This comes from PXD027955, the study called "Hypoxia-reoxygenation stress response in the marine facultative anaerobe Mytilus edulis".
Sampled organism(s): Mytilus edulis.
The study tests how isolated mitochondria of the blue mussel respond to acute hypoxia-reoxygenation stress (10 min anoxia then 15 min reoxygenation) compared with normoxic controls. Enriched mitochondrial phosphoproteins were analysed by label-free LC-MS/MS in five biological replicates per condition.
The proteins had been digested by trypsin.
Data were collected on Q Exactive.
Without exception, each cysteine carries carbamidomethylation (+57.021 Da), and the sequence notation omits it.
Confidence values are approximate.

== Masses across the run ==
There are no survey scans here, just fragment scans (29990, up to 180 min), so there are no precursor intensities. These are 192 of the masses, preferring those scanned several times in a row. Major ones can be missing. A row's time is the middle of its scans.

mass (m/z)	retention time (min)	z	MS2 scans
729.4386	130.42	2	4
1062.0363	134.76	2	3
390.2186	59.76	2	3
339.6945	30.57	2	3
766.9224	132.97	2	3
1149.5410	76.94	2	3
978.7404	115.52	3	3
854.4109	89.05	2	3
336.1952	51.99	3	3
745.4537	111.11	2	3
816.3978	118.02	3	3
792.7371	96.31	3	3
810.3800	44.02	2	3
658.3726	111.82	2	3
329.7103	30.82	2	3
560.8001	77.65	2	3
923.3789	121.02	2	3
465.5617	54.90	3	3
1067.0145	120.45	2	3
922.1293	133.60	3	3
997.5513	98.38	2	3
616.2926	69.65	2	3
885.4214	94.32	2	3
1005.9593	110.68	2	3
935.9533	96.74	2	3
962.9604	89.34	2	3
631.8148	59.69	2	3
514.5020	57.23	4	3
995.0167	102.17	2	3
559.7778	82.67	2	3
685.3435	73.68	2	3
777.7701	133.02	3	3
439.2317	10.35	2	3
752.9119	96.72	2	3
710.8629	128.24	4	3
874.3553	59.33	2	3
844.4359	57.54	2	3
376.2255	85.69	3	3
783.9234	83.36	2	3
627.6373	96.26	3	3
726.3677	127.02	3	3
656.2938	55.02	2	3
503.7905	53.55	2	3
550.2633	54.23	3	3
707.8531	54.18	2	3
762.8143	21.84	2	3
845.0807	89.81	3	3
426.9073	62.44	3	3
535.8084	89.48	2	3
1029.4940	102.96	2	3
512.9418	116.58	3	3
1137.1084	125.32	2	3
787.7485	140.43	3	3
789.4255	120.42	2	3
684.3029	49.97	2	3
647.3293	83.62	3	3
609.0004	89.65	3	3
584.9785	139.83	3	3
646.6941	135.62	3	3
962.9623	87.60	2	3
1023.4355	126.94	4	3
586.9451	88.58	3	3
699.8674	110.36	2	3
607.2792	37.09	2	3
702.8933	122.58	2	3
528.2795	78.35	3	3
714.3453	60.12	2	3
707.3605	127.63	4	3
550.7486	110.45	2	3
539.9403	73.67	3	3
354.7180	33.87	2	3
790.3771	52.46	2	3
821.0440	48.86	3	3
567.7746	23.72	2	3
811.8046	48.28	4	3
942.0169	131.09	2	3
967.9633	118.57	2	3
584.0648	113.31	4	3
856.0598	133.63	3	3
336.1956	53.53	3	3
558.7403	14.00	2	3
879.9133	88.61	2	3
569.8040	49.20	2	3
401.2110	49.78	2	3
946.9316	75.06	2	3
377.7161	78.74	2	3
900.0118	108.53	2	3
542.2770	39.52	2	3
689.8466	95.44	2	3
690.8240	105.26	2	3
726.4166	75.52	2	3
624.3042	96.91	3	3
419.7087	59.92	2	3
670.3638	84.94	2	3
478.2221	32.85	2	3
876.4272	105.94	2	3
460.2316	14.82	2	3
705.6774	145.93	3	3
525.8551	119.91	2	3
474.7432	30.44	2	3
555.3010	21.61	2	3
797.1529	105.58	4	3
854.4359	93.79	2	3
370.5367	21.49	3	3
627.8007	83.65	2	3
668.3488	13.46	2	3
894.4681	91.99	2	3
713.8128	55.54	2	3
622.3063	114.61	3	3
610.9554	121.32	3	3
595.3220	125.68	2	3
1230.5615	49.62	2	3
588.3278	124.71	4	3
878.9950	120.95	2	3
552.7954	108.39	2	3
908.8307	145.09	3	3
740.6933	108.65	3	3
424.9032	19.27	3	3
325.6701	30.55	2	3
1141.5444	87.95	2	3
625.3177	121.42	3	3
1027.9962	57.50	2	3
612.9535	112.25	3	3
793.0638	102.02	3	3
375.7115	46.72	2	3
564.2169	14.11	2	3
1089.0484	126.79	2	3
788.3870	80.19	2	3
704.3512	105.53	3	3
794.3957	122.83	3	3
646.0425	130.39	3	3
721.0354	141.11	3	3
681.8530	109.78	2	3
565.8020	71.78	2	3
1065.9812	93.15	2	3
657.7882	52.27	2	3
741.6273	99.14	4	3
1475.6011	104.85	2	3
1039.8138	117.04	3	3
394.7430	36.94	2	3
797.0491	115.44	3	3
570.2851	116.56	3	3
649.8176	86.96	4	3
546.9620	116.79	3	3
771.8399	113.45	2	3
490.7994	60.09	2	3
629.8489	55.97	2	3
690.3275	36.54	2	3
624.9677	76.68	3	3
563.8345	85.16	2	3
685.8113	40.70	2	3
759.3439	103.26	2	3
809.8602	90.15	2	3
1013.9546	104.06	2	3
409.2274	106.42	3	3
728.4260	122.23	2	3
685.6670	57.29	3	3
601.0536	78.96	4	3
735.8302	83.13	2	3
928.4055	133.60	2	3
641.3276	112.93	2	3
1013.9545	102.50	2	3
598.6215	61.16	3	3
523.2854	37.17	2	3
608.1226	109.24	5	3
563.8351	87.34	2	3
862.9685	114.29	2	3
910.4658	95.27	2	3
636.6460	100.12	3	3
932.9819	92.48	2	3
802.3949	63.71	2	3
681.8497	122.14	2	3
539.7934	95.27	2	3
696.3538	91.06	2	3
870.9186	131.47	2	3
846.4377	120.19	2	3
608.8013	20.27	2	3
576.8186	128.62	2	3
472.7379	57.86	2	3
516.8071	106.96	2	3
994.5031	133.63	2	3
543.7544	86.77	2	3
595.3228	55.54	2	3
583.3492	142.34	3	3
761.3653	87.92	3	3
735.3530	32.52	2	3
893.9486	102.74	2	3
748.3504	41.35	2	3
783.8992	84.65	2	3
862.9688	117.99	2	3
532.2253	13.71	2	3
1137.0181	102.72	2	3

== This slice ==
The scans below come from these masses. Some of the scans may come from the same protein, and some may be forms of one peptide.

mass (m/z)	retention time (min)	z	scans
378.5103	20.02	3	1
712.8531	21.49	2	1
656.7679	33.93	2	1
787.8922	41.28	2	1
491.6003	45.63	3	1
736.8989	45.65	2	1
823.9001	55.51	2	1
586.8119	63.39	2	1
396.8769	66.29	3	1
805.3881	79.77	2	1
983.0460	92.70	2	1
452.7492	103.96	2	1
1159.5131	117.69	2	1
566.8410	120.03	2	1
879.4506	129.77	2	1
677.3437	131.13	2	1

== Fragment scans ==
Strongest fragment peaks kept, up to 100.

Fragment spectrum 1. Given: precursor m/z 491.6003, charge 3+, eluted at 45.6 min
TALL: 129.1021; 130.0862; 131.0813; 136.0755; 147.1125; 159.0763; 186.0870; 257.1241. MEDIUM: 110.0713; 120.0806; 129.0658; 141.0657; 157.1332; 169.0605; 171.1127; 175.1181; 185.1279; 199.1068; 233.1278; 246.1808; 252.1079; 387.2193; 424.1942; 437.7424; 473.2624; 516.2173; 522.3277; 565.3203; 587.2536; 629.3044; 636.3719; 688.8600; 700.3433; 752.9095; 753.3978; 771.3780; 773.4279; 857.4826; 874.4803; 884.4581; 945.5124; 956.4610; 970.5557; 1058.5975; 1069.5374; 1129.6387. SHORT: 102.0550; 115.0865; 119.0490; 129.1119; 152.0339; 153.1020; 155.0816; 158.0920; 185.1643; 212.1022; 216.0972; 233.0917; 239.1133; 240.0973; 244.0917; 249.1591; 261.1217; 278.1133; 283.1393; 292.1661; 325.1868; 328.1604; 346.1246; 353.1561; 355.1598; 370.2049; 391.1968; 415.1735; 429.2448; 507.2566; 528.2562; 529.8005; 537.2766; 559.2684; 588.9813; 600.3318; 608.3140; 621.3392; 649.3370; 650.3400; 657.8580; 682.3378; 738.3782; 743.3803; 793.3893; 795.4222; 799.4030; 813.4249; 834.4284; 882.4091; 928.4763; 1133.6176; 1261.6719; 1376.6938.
Ion assignments:
ion	m/z
y1 +K	147.11
y2 +V	246.18
y4 +YI	522.33
y5 +N	636.37
y6 +H	773.43
y6++	387.22
y7 +T	874.48
y7++	437.74
y8 +A	945.51
y8++	473.26
y9 +L	1058.60
y9++	529.80
y10 +A	1129.64
y10++	565.32
y12++ +GQ	657.86
b2 +SA	159.08
b3 +G	216.10
y1-H2O	129.10
y1-NH3	130.09
b2-H2O	141.07
a2	131.08
internal-AG	129.07
internal-AL-CO	157.13
internal-GQ-CO	158.09
internal-AL	185.13
internal-GQ	186.09
internal-TH	239.11
internal-HN	252.11
internal-AGQ	257.12
internal-NY	278.11
internal-AGQA	328.16
internal-THN	353.16
internal-GQAL	370.20
internal-NYI	391.20
internal-HNY	415.17
internal-ATHN	424.19
internal-THNY	516.22
internal-HNYI	528.26
immonium H	110.07
immonium Y	136.08
Leading candidate: SAGQALATHNYIVK, probability 99%
From: ERGIC1 (MEDL_16667, A0A8S3QZH7)

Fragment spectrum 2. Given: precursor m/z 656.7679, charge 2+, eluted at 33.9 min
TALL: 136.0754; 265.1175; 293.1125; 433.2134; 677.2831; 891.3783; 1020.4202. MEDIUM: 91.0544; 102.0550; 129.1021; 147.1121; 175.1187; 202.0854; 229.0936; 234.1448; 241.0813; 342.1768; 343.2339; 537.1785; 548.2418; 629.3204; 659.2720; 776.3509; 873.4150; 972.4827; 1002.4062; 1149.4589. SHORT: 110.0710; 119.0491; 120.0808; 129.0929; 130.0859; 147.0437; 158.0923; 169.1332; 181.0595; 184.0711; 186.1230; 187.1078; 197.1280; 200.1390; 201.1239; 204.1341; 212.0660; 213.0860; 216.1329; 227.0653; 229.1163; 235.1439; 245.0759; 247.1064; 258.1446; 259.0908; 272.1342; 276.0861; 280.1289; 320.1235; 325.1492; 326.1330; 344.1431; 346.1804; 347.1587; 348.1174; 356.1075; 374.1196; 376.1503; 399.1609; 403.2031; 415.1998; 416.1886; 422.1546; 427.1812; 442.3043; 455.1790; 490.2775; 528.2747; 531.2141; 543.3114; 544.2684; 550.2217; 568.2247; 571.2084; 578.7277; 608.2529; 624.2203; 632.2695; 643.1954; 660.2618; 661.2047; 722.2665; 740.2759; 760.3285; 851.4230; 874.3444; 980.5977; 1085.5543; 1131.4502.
Ion assignments:
ion	m/z
y1 +R	175.12
y3 +GN	346.18
y4 +S	433.21
y5 +D	548.24
y6 +E	677.28
y7 +V	776.35
y8 +D	891.38
y9 +E	1020.42
y10 +E	1149.46
b2 +YE	293.11
b3 +E	422.15
b4 +D	537.18
y1-NH3	158.09
y2-NH3	272.13
y4-H2O	415.20
y4-NH3	416.19
y5-NH3	531.21
y6-H2O	659.27
y6-NH3	660.26
y8-NH3	874.34
y9-H2O	1002.41
y10-H2O	1131.45
a2	265.12
internal-VE-CO	201.12
internal-ED-H2O	227.07
internal-VE	229.12
internal-EE-H2O	241.08
internal-ED	245.08
internal-EE	259.09
internal-EDV-H2O	326.13
internal-EDV	344.14
internal-EED-H2O	356.11
internal-EED	374.12
immonium E	102.06
immonium Y	136.08
Leading candidate: YEEDVEDSGNR, probability 99%
From: Anion exchange protein (MEDL_56177, A0A8S3UE37)
Apparently also in the isolation window: NNIVIQNDNNR/2 at m/z 657.33, with b2 229.09, b3 342.18, y3 403.20, y5 632.27, y6 760.33, y7 873.42, y8 972.48

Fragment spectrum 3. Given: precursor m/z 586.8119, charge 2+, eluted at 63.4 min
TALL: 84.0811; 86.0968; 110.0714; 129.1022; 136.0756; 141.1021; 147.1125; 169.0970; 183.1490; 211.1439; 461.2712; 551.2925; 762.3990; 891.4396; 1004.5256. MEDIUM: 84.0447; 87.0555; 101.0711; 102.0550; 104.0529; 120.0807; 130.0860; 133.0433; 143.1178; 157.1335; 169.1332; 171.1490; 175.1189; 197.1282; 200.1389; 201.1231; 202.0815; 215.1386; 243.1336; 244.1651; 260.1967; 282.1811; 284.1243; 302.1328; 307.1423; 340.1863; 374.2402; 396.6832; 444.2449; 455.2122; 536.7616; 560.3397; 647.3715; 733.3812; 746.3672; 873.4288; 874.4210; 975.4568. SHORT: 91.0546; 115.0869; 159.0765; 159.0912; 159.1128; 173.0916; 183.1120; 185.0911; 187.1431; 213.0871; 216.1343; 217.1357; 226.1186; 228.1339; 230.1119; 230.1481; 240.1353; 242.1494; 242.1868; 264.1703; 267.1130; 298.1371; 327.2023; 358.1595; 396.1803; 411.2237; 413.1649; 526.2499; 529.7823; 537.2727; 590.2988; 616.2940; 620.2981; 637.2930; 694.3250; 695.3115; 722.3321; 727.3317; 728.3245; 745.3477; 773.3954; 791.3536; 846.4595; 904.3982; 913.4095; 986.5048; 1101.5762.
Ion assignments:
ion	m/z
y1 +K	147.11
y2 +L	260.20
y3 +N	374.24
y4 +S	461.27
y5 +V	560.34
y6 +S	647.37
y7 +D	762.40
y8 +E	891.44
y9 +L	1004.53
y10 +P	1101.58
y10++	551.29
b2 +AP	169.10
b3 +L	282.18
b4 +E	411.22
b5 +D	526.25
y1-H2O	129.10
y1-NH3	130.09
y2-H2O	242.19
y4-NH3	444.24
y8-H2O	873.43
y8-NH3	874.42
b3-H2O	264.17
a2	141.10
internal-PL-CO	183.15
internal-NL-CO	200.14
internal-SN	202.08
internal-PL	211.14
internal-LE-CO	215.14
internal-NL	228.13
internal-LE	243.13
internal-DSV-H2O	284.12
internal-DSV	302.13
internal-PLE	340.19
internal-LED	358.16
internal-PLED	455.21
immonium E-H2O	84.04
immonium K-NH3	84.08
immonium L/I	86.10
immonium N	87.06
immonium E	102.06
Leading candidate: APLEDSVSNLK, probability 99%
From: Anion exchange protein (MEDL_56177, A0A8S3UE37)

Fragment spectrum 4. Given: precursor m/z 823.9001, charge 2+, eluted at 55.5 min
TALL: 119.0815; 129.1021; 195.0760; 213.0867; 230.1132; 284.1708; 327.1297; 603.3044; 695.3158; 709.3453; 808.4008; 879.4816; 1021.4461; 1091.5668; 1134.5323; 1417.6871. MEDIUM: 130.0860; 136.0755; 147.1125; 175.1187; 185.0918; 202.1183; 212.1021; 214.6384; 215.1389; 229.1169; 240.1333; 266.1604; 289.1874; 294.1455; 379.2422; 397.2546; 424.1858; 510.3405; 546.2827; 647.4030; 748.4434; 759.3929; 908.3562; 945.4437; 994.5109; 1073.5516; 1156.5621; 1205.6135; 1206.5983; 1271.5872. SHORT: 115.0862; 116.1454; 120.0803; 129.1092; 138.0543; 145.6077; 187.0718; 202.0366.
Ion assignments:
ion	m/z
y1 +K	147.11
y2 +H	284.17
y3 +I	397.25
y4 +L	510.34
y5 +H	647.40
y6 +T	748.44
y7 +M	879.48
y8 +D	994.51
y9 +P	1091.57
y9++	546.28
y10 +N	1205.61
y10++	603.30
y12 +PD	1417.69
y12++	709.35
b2 +TQ	230.11
y1-H2O	129.10
y1-NH3	130.09
y2-H2O	266.16
y3-H2O	379.24
y9-H2O	1073.55
b2-H2O	212.10
b2-NH3	213.09
b4-H2O	424.19
a2	202.12
internal-PDN	327.13
internal-PDMTHL	695.32
Leading candidate: TQPDNPDMTHLIHK, probability 99%
From: ERGIC1 (MEDL_16667, A0A8S3QZH7)

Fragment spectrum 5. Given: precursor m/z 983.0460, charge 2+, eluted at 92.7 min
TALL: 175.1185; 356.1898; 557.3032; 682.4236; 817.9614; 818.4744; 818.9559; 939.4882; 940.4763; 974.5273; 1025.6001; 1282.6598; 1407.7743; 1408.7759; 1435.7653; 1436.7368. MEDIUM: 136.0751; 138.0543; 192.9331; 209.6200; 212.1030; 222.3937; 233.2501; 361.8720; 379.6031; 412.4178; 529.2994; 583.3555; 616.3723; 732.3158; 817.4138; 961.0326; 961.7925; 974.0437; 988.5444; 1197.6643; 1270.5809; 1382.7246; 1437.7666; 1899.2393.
Ion assignments:
ion	m/z
y1 +R	175.12
y5	583.36
y6 +V	682.42
y9 +LTE	1025.60
y13	1407.77
y15++ +AR	817.96
b5	557.30
b9	939.49
b12 +LTE	1282.66
y3-NH3	356.19
y13 isotope	1408.78
Leading candidate: LSEARPIGDLTEVPLPTR at M+1, probability 90%
From: Anion exchange protein (MEDL_56177, A0A8S3UE37)

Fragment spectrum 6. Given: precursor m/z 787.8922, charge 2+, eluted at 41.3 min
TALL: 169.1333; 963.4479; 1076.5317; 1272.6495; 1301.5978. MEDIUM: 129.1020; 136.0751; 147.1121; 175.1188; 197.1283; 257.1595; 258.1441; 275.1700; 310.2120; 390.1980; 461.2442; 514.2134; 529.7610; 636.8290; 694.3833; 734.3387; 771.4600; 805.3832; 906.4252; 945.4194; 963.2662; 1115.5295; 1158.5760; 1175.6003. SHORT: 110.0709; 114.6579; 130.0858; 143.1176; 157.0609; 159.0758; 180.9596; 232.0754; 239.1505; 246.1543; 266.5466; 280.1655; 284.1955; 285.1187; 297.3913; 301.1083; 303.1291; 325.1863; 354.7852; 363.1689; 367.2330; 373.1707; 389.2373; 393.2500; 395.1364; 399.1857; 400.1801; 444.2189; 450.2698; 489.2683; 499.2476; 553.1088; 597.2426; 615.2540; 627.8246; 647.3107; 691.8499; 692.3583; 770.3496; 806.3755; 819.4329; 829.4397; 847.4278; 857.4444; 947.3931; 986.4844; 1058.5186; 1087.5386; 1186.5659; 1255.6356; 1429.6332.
Ion assignments:
ion	m/z
y1 +R	175.12
y2 +A	246.15
y4 +NT	461.24
y6 +AD	647.31
y7 +S	734.34
y8 +A	805.38
y9 +T	906.43
y10 +G	963.45
y11 +L	1076.53
y12 +V	1175.60
y13 +P	1272.65
y13++	636.83
b3 +SSQ	303.13
b4 +P	400.18
b5 +V	499.25
y4-NH3	444.22
y11-H2O	1058.52
y11-H2O++	529.76
y12-NH3	1158.58
y13-NH3	1255.64
y13-H2O++	627.82
y14-H2O++	691.85
b2-H2O	157.06
b3-H2O	285.12
internal-GT	159.08
internal-PV-CO	169.13
internal-PV	197.13
internal-PVL	310.21
internal-QPV	325.19
internal-PVLG	367.23
Leading candidate: SSQPVLGTASADNTAR, probability 99%
From: WD repeat-containing protein 37 (MEDL_33584, A0A8S3SGH3)

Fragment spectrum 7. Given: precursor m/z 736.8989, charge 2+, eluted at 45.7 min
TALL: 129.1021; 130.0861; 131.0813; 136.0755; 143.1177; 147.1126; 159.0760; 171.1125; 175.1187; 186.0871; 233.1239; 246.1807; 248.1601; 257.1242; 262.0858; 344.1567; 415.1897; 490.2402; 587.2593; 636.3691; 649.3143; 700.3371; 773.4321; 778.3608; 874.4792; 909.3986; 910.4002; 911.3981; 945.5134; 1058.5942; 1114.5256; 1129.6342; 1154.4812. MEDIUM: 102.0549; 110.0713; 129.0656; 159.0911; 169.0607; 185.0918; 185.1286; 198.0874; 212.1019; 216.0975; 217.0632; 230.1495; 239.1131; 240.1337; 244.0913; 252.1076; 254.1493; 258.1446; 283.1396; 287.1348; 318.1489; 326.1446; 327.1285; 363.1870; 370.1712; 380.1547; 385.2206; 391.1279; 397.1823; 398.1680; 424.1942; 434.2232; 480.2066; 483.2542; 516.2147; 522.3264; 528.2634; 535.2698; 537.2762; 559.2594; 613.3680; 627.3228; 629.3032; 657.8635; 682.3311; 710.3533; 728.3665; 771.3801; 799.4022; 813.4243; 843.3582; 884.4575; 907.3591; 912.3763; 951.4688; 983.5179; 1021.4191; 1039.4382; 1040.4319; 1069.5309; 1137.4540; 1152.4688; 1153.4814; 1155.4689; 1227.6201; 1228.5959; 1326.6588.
The same neutral mass as scan 1, at another charge and at about the same time. The peaks in common include scan 1's y4, y5, y6, y7, y8, y9, y10 and y12++.
Ion assignments:
ion	m/z
y1 +K	147.11
y2 +V	246.18
y4 +YI	522.33
y5 +N	636.37
y6 +H	773.43
y7 +T	874.48
y8 +A	945.51
y9 +L	1058.59
y10 +A	1129.63
y12++ +GQ	657.86
b2 +SA	159.08
b3 +G	216.10
b4 +Q	344.16
b5 +A	415.19
b10	951.47
b11 +Y	1114.53
b12 +I	1227.62
b13 +V	1326.66
y1-H2O	129.10
y1-NH3	130.09
b3-H2O	198.09
b4-H2O	326.14
b4-NH3	327.13
b5-H2O	397.18
b5-NH3	398.17
a2	131.08
internal-AGQ	257.12
internal-ATHN	424.19
immonium H	110.07
immonium Y	136.08
Leading candidate: SAGQALATHNYIVK, probability 99%
From: ERGIC1 (MEDL_16667, A0A8S3QZH7)

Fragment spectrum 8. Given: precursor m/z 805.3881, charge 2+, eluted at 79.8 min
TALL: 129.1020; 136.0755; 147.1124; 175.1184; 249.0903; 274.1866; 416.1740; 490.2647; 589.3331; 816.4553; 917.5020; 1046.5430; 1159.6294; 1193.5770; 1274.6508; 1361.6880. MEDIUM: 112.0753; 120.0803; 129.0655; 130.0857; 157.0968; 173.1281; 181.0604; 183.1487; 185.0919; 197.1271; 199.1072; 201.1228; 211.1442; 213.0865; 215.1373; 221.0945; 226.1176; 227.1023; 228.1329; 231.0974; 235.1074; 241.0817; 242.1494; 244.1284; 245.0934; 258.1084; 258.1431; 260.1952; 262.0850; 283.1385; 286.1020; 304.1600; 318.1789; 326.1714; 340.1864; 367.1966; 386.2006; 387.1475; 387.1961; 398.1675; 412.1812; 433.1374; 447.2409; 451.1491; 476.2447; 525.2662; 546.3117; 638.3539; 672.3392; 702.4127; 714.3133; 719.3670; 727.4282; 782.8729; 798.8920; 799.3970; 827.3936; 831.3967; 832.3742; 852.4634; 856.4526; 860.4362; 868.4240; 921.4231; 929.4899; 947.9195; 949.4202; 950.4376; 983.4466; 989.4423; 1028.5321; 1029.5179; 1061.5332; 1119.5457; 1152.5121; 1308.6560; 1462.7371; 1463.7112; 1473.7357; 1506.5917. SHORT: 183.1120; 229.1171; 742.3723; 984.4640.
Ion assignments:
ion	m/z
y1 +R	175.12
y2 +E	304.16
y4 +SV	490.26
y5 +V	589.33
y6 +I	702.41
y7 +N	816.46
y8 +T	917.50
y9 +E	1046.54
y10 +L	1159.63
y11 +D	1274.65
y12 +S	1361.69
y13 +T	1462.74
b2 +M[Oxidation]T	249.09
b4 +SD	451.15
y3-NH3	386.20
y9-H2O	1028.53
y9-NH3	1029.52
y12-H2O++	672.34
b2-CH4SO	185.09
b4-CH4SO	387.15
b4-H2O	433.14
a2	221.09
internal-DL-CO	201.12
internal-ET-H2O	213.09
internal-NI	228.13
internal-DL	229.12
internal-ET	231.10
Leading candidate: M[Oxidation]TSDLETNIVSVER, probability 99%
From: ABC-type glutathione-S-conjugate transporter (MEDL_54967, A0A8S3UKN4)

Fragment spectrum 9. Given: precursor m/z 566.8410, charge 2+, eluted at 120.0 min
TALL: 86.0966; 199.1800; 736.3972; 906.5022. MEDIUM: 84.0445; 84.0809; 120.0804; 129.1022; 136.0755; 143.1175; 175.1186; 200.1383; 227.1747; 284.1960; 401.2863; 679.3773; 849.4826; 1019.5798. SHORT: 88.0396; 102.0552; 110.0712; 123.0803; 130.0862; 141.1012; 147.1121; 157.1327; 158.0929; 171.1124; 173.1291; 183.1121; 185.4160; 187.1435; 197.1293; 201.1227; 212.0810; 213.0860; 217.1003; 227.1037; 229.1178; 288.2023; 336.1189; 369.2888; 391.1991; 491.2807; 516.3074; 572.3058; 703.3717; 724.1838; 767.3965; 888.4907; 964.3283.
Ion assignments:
ion	m/z
y1 +R	175.12
y2 +L	288.20
y3 +L	401.29
y4 +D	516.31
y5 +Y	679.38
y6 +G	736.40
y7 +L	849.48
y8 +G	906.50
y9 +L	1019.58
b2 +LL	227.17
b3 +G	284.20
y1-NH3	158.09
y8-H2O	888.49
a2	199.18
internal-LG-CO	143.12
internal-LG	171.11
internal-DL-CO	201.12
internal-DL	229.12
internal-GYD	336.12
internal-GLGY	391.20
immonium L/I	86.10
immonium D	88.04
immonium Y	136.08
Leading candidate: LLGLGYDLLR, probability 99%
From: MACPF domain-containing protein (MEDL_14287, A0A8S3QSB2)

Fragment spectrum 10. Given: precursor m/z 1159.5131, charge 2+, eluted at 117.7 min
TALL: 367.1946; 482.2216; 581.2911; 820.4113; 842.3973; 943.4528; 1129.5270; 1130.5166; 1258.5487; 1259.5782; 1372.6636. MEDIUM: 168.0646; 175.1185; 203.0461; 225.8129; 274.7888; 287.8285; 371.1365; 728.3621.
Ion assignments:
ion	m/z
y3 +GYK	367.19
y4 +D	482.22
y5 +V	581.29
y6 +F	728.36
y7 +N	842.40
y8 +T	943.45
y9 +W	1129.53
b3-H2O	371.14
Leading candidate: EVCSNNNQLEWTNFVDGYK at M+1, probability 80%; or something unlisted, probability 20%
From: GTPase-activating protein and VPS9 domain-containing protein 1 (MEDL_68692, A0A8S3VPZ6), if the peptide is right

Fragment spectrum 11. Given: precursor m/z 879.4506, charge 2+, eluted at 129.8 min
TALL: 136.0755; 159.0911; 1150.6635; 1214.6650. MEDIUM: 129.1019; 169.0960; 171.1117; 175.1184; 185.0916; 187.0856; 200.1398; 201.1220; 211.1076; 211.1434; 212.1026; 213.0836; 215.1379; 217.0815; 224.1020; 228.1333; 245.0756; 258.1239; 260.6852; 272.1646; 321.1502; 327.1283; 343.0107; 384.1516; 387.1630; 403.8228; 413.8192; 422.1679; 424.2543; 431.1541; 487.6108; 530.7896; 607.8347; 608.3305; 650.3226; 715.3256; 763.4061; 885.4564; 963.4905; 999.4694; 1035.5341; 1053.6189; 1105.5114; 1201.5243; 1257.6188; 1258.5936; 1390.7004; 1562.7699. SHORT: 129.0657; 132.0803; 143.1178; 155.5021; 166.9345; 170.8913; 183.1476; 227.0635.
Ion assignments:
ion	m/z
y1 +R	175.12
y5	650.32
y6 +I	763.41
y9++ +PSL	530.79
y11 +PG	1214.67
y11++	607.83
b2 +ED	245.08
b3 +W	431.15
b2-H2O	227.06
a2	217.08
immonium W	159.09
Leading candidate: EDWLPGPSLISLQM[Oxidation]R, probability 85%; or something unlisted, probability 15%
From: POLG (MEDL_34641, A0A8S3SLJ1)

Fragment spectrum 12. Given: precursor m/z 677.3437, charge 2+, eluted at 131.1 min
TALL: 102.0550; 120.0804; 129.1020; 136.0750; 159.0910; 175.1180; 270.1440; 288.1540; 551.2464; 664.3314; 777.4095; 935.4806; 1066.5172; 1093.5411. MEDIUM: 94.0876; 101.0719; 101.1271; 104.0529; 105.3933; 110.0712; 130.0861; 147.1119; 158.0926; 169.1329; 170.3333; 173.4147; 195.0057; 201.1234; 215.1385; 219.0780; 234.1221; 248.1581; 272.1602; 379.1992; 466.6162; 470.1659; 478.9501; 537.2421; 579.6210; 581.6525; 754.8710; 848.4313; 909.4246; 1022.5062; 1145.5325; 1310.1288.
Ion assignments:
ion	m/z
y1 +K	147.11
y2 +T	248.16
y3 +M	379.20
y5 +GD	551.25
y6 +L	664.33
y7 +I	777.41
y9 +SA	935.48
y10 +M	1066.52
b3 +SSL	288.15
y1-H2O	129.10
y1-NH3	130.09
b3-H2O	270.14
internal-SAI	272.16
immonium M	104.05
Leading candidate: SSLMSAILGDMTK, probability 99%
From: ABC-type glutathione-S-conjugate transporter (MEDL_54967, A0A8S3UKN4)

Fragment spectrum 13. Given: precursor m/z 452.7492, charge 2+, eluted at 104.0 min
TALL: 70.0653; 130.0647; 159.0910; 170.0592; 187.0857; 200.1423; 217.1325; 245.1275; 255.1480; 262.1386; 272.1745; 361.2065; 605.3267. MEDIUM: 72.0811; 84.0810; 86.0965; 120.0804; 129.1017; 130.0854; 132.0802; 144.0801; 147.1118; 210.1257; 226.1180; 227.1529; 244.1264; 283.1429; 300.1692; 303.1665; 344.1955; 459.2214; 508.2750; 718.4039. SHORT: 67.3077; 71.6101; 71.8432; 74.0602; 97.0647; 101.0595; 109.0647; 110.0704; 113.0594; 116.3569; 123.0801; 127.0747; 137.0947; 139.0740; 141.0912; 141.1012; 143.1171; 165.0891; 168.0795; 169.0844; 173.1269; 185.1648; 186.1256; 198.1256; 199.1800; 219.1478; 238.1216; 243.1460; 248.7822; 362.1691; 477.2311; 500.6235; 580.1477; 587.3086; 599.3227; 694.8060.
Ion assignments:
ion	m/z
y1 +K	147.11
y2 +D	262.14
y3 +V	361.21
y4 +F	508.28
y5 +P	605.33
y5++	303.17
y6 +L	718.40
b2 +WL	300.17
y1-H2O	129.10
y1-NH3	130.09
y2-H2O	244.13
a2	272.17
internal-PF-CO	217.13
internal-PF	245.13
internal-PFV	344.20
internal-FVD	362.17
internal-PFVD	459.22
immonium P	70.07
immonium V	72.08
immonium K-NH3	84.08
immonium L/I	86.10
immonium F	120.08
immonium W	159.09
Leading candidate: WLPFVDK, probability 99%
From: ABC-type glutathione-S-conjugate transporter (MEDL_54967, A0A8S3UKN4)

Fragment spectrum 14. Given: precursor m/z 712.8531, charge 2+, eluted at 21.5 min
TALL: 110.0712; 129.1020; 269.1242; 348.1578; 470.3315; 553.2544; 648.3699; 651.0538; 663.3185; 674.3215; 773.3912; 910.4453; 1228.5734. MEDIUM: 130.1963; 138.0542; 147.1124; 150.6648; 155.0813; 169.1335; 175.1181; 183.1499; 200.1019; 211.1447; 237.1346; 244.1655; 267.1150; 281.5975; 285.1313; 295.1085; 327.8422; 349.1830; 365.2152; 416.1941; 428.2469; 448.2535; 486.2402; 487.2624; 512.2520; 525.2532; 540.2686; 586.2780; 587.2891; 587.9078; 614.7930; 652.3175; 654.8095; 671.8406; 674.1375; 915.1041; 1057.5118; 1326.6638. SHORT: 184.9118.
Ion assignments:
ion	m/z
y1 +R	175.12
y3 +SS	349.18
y4 +H	486.24
y5 +T	587.29
y6 +S	674.32
y7 +V	773.39
y8 +H	910.45
y9 +F	1057.51
y10++ +N	586.28
y11 +G	1228.57
y11++	614.79
y12++ +P	663.32
b6	652.32
y12-NH3++	654.81
a2	169.13
internal-PG	155.08
internal-HV	237.13
internal-PGN	269.12
internal-FH	285.13
internal-PGNF	416.19
immonium H	110.07
Leading candidate: VPGNFHVSTHSSR, probability 99%
From: ERGIC1 (MEDL_16667, A0A8S3QZH7)

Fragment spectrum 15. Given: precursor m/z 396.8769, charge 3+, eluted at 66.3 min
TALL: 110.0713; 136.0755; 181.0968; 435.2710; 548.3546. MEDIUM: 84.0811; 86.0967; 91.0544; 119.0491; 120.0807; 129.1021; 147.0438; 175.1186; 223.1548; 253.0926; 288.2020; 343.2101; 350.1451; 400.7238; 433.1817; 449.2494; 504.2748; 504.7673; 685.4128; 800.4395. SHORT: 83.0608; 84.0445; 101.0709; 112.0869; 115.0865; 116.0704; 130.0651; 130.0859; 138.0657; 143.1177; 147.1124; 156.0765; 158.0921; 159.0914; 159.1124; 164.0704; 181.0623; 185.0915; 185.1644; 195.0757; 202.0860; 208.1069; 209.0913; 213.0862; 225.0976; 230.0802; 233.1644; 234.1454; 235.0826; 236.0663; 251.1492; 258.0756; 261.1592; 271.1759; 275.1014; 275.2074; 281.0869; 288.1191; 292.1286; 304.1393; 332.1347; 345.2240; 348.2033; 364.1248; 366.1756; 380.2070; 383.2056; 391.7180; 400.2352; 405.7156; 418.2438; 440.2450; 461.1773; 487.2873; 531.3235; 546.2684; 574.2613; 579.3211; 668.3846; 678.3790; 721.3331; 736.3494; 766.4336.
Ion assignments:
ion	m/z
y1 +R	175.12
y2 +L	288.20
y3 +F	435.27
y4 +I	548.35
y5 +H	685.41
y5++	343.21
y6 +D	800.44
y6++	400.72
y7++ +P	449.25
b2 +YQ	292.13
y1-NH3	158.09
y2-NH3	271.18
y3-NH3	418.24
y4-NH3	531.32
y5-NH3	668.38
y6-H2O++	391.72
y7-H2O++	440.25
y8-H2O++	504.27
y8-NH3++	504.77
b2-NH3	275.10
internal-PD-CO	185.09
internal-PD	213.09
internal-HI-CO	223.15
internal-DH-CO	225.10
internal-IF-CO	233.16
internal-HI	251.15
internal-DH	253.09
internal-IF	261.16
internal-PDH	350.15
internal-DHI	366.18
immonium Q-NH3	84.04
immonium L/I	86.10
immonium Q	101.07
immonium H	110.07
immonium R-NH3	112.09
immonium F	120.08
immonium Y	136.08
Leading candidate: YQPDHIFLR, probability 99%
From: Anion exchange protein (MEDL_56177, A0A8S3UE37)

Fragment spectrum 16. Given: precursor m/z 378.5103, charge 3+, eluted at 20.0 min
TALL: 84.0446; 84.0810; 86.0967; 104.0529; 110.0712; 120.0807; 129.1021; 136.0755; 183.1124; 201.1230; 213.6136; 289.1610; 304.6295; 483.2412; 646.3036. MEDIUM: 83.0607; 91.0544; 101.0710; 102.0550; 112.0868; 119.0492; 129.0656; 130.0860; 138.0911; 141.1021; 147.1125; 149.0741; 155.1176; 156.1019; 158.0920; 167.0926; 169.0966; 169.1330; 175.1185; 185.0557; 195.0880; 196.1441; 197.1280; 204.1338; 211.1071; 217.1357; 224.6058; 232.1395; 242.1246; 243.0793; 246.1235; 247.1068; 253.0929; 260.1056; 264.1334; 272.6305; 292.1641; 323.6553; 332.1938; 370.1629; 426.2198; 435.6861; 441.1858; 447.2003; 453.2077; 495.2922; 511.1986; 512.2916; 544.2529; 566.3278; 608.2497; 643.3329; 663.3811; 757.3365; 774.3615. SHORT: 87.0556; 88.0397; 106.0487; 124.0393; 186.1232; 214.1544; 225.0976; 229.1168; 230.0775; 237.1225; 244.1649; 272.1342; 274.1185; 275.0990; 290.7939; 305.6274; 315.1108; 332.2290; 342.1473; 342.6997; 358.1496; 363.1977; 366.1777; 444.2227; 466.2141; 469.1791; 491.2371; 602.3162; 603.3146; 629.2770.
Ion assignments:
ion	m/z
y1 +R	175.12
y2 +G	232.14
y3 +G	289.16
y4 +H	426.22
y4++	213.61
y5 +G	483.24
y5++	242.12
y6 +Y	646.30
y6++	323.66
y7 +Q	774.36
y8++ +M	453.21
b2 +EV	229.12
y1-NH3	158.09
y3-NH3	272.13
y5-NH3	466.21
y6-NH3	629.28
y7-NH3	757.34
b2-H2O	211.11
b3-H2O	342.15
a1	102.06
a2	201.12
internal-GH-CO	167.09
internal-GH	195.09
internal-MQ	260.11
internal-YGH	358.15
immonium E-H2O	84.04
immonium Q	101.07
immonium M	104.05
immonium H	110.07
immonium R-NH3	112.09
immonium Y	136.08
Leading candidate: EVMQYGHGGR, probability 99%
From: ERGIC1 (MEDL_16667, A0A8S3QZH7)

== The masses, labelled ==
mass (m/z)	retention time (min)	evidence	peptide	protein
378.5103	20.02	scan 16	EVMQYGHGGR	ERGIC1 (A0A8S3QZH7)
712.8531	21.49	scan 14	VPGNFHVSTHSSR	ERGIC1 (A0A8S3QZH7)
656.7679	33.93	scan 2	YEEDVEDSGNR	Anion exchange protein (A0A8S3UE37)
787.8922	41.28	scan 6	SSQPVLGTASADNTAR	WD repeat-containing protein 37 (A0A8S3SGH3)
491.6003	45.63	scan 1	SAGQALATHNYIVK	ERGIC1 (A0A8S3QZH7)
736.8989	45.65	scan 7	SAGQALATHNYIVK	ERGIC1 (A0A8S3QZH7)
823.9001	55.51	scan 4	TQPDNPDMTHLIHK	ERGIC1 (A0A8S3QZH7)
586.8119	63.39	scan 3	APLEDSVSNLK	Anion exchange protein (A0A8S3UE37)
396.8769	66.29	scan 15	YQPDHIFLR	Anion exchange protein (A0A8S3UE37)
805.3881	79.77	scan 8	M[Oxidation]TSDLETNIVSVER	ABC-type glutathione-S-conjugate transporter (A0A8S3UKN4)
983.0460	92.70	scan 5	LSEARPIGDLTEVPLPTR at M+1	Anion exchange protein (A0A8S3UE37)
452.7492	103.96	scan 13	WLPFVDK	ABC-type glutathione-S-conjugate transporter (A0A8S3UKN4)
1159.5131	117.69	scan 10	EVCSNNNQLEWTNFVDGYK at M+1 (uncertain)	GTPase-activating protein and VPS9 domain-containing protein 1 (A0A8S3VPZ6), if the peptide is right
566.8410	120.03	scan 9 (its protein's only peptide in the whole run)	LLGLGYDLLR	MACPF domain-containing protein (A0A8S3QSB2) (rests on one peptide)
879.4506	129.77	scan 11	EDWLPGPSLISLQM[Oxidation]R	POLG (A0A8S3SLJ1)
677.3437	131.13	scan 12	SSLMSAILGDMTK	ABC-type glutathione-S-conjugate transporter (A0A8S3UKN4)

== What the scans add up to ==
- Scans 1, 4, 7, 14 and 16: 4 peptides of ERGIC1 (MEDL_16667, A0A8S3QZH7). These scans cover residues 125-151, 177-190 and 250-259 of its 325 residues.
- Scans 2, 3, 5 and 15: 4 peptides of Anion exchange protein (MEDL_56177, A0A8S3UE37). These scans cover residues 117-127, 235-245, 314-331 and 954-962 of its 1140 residues.
- Scans 8, 12 and 13: 3 peptides of ABC-type glutathione-S-conjugate transporter (MEDL_54967, A0A8S3UKN4). These scans cover residues 606-618, 792-798 and 1233-1246 of its 1776 residues.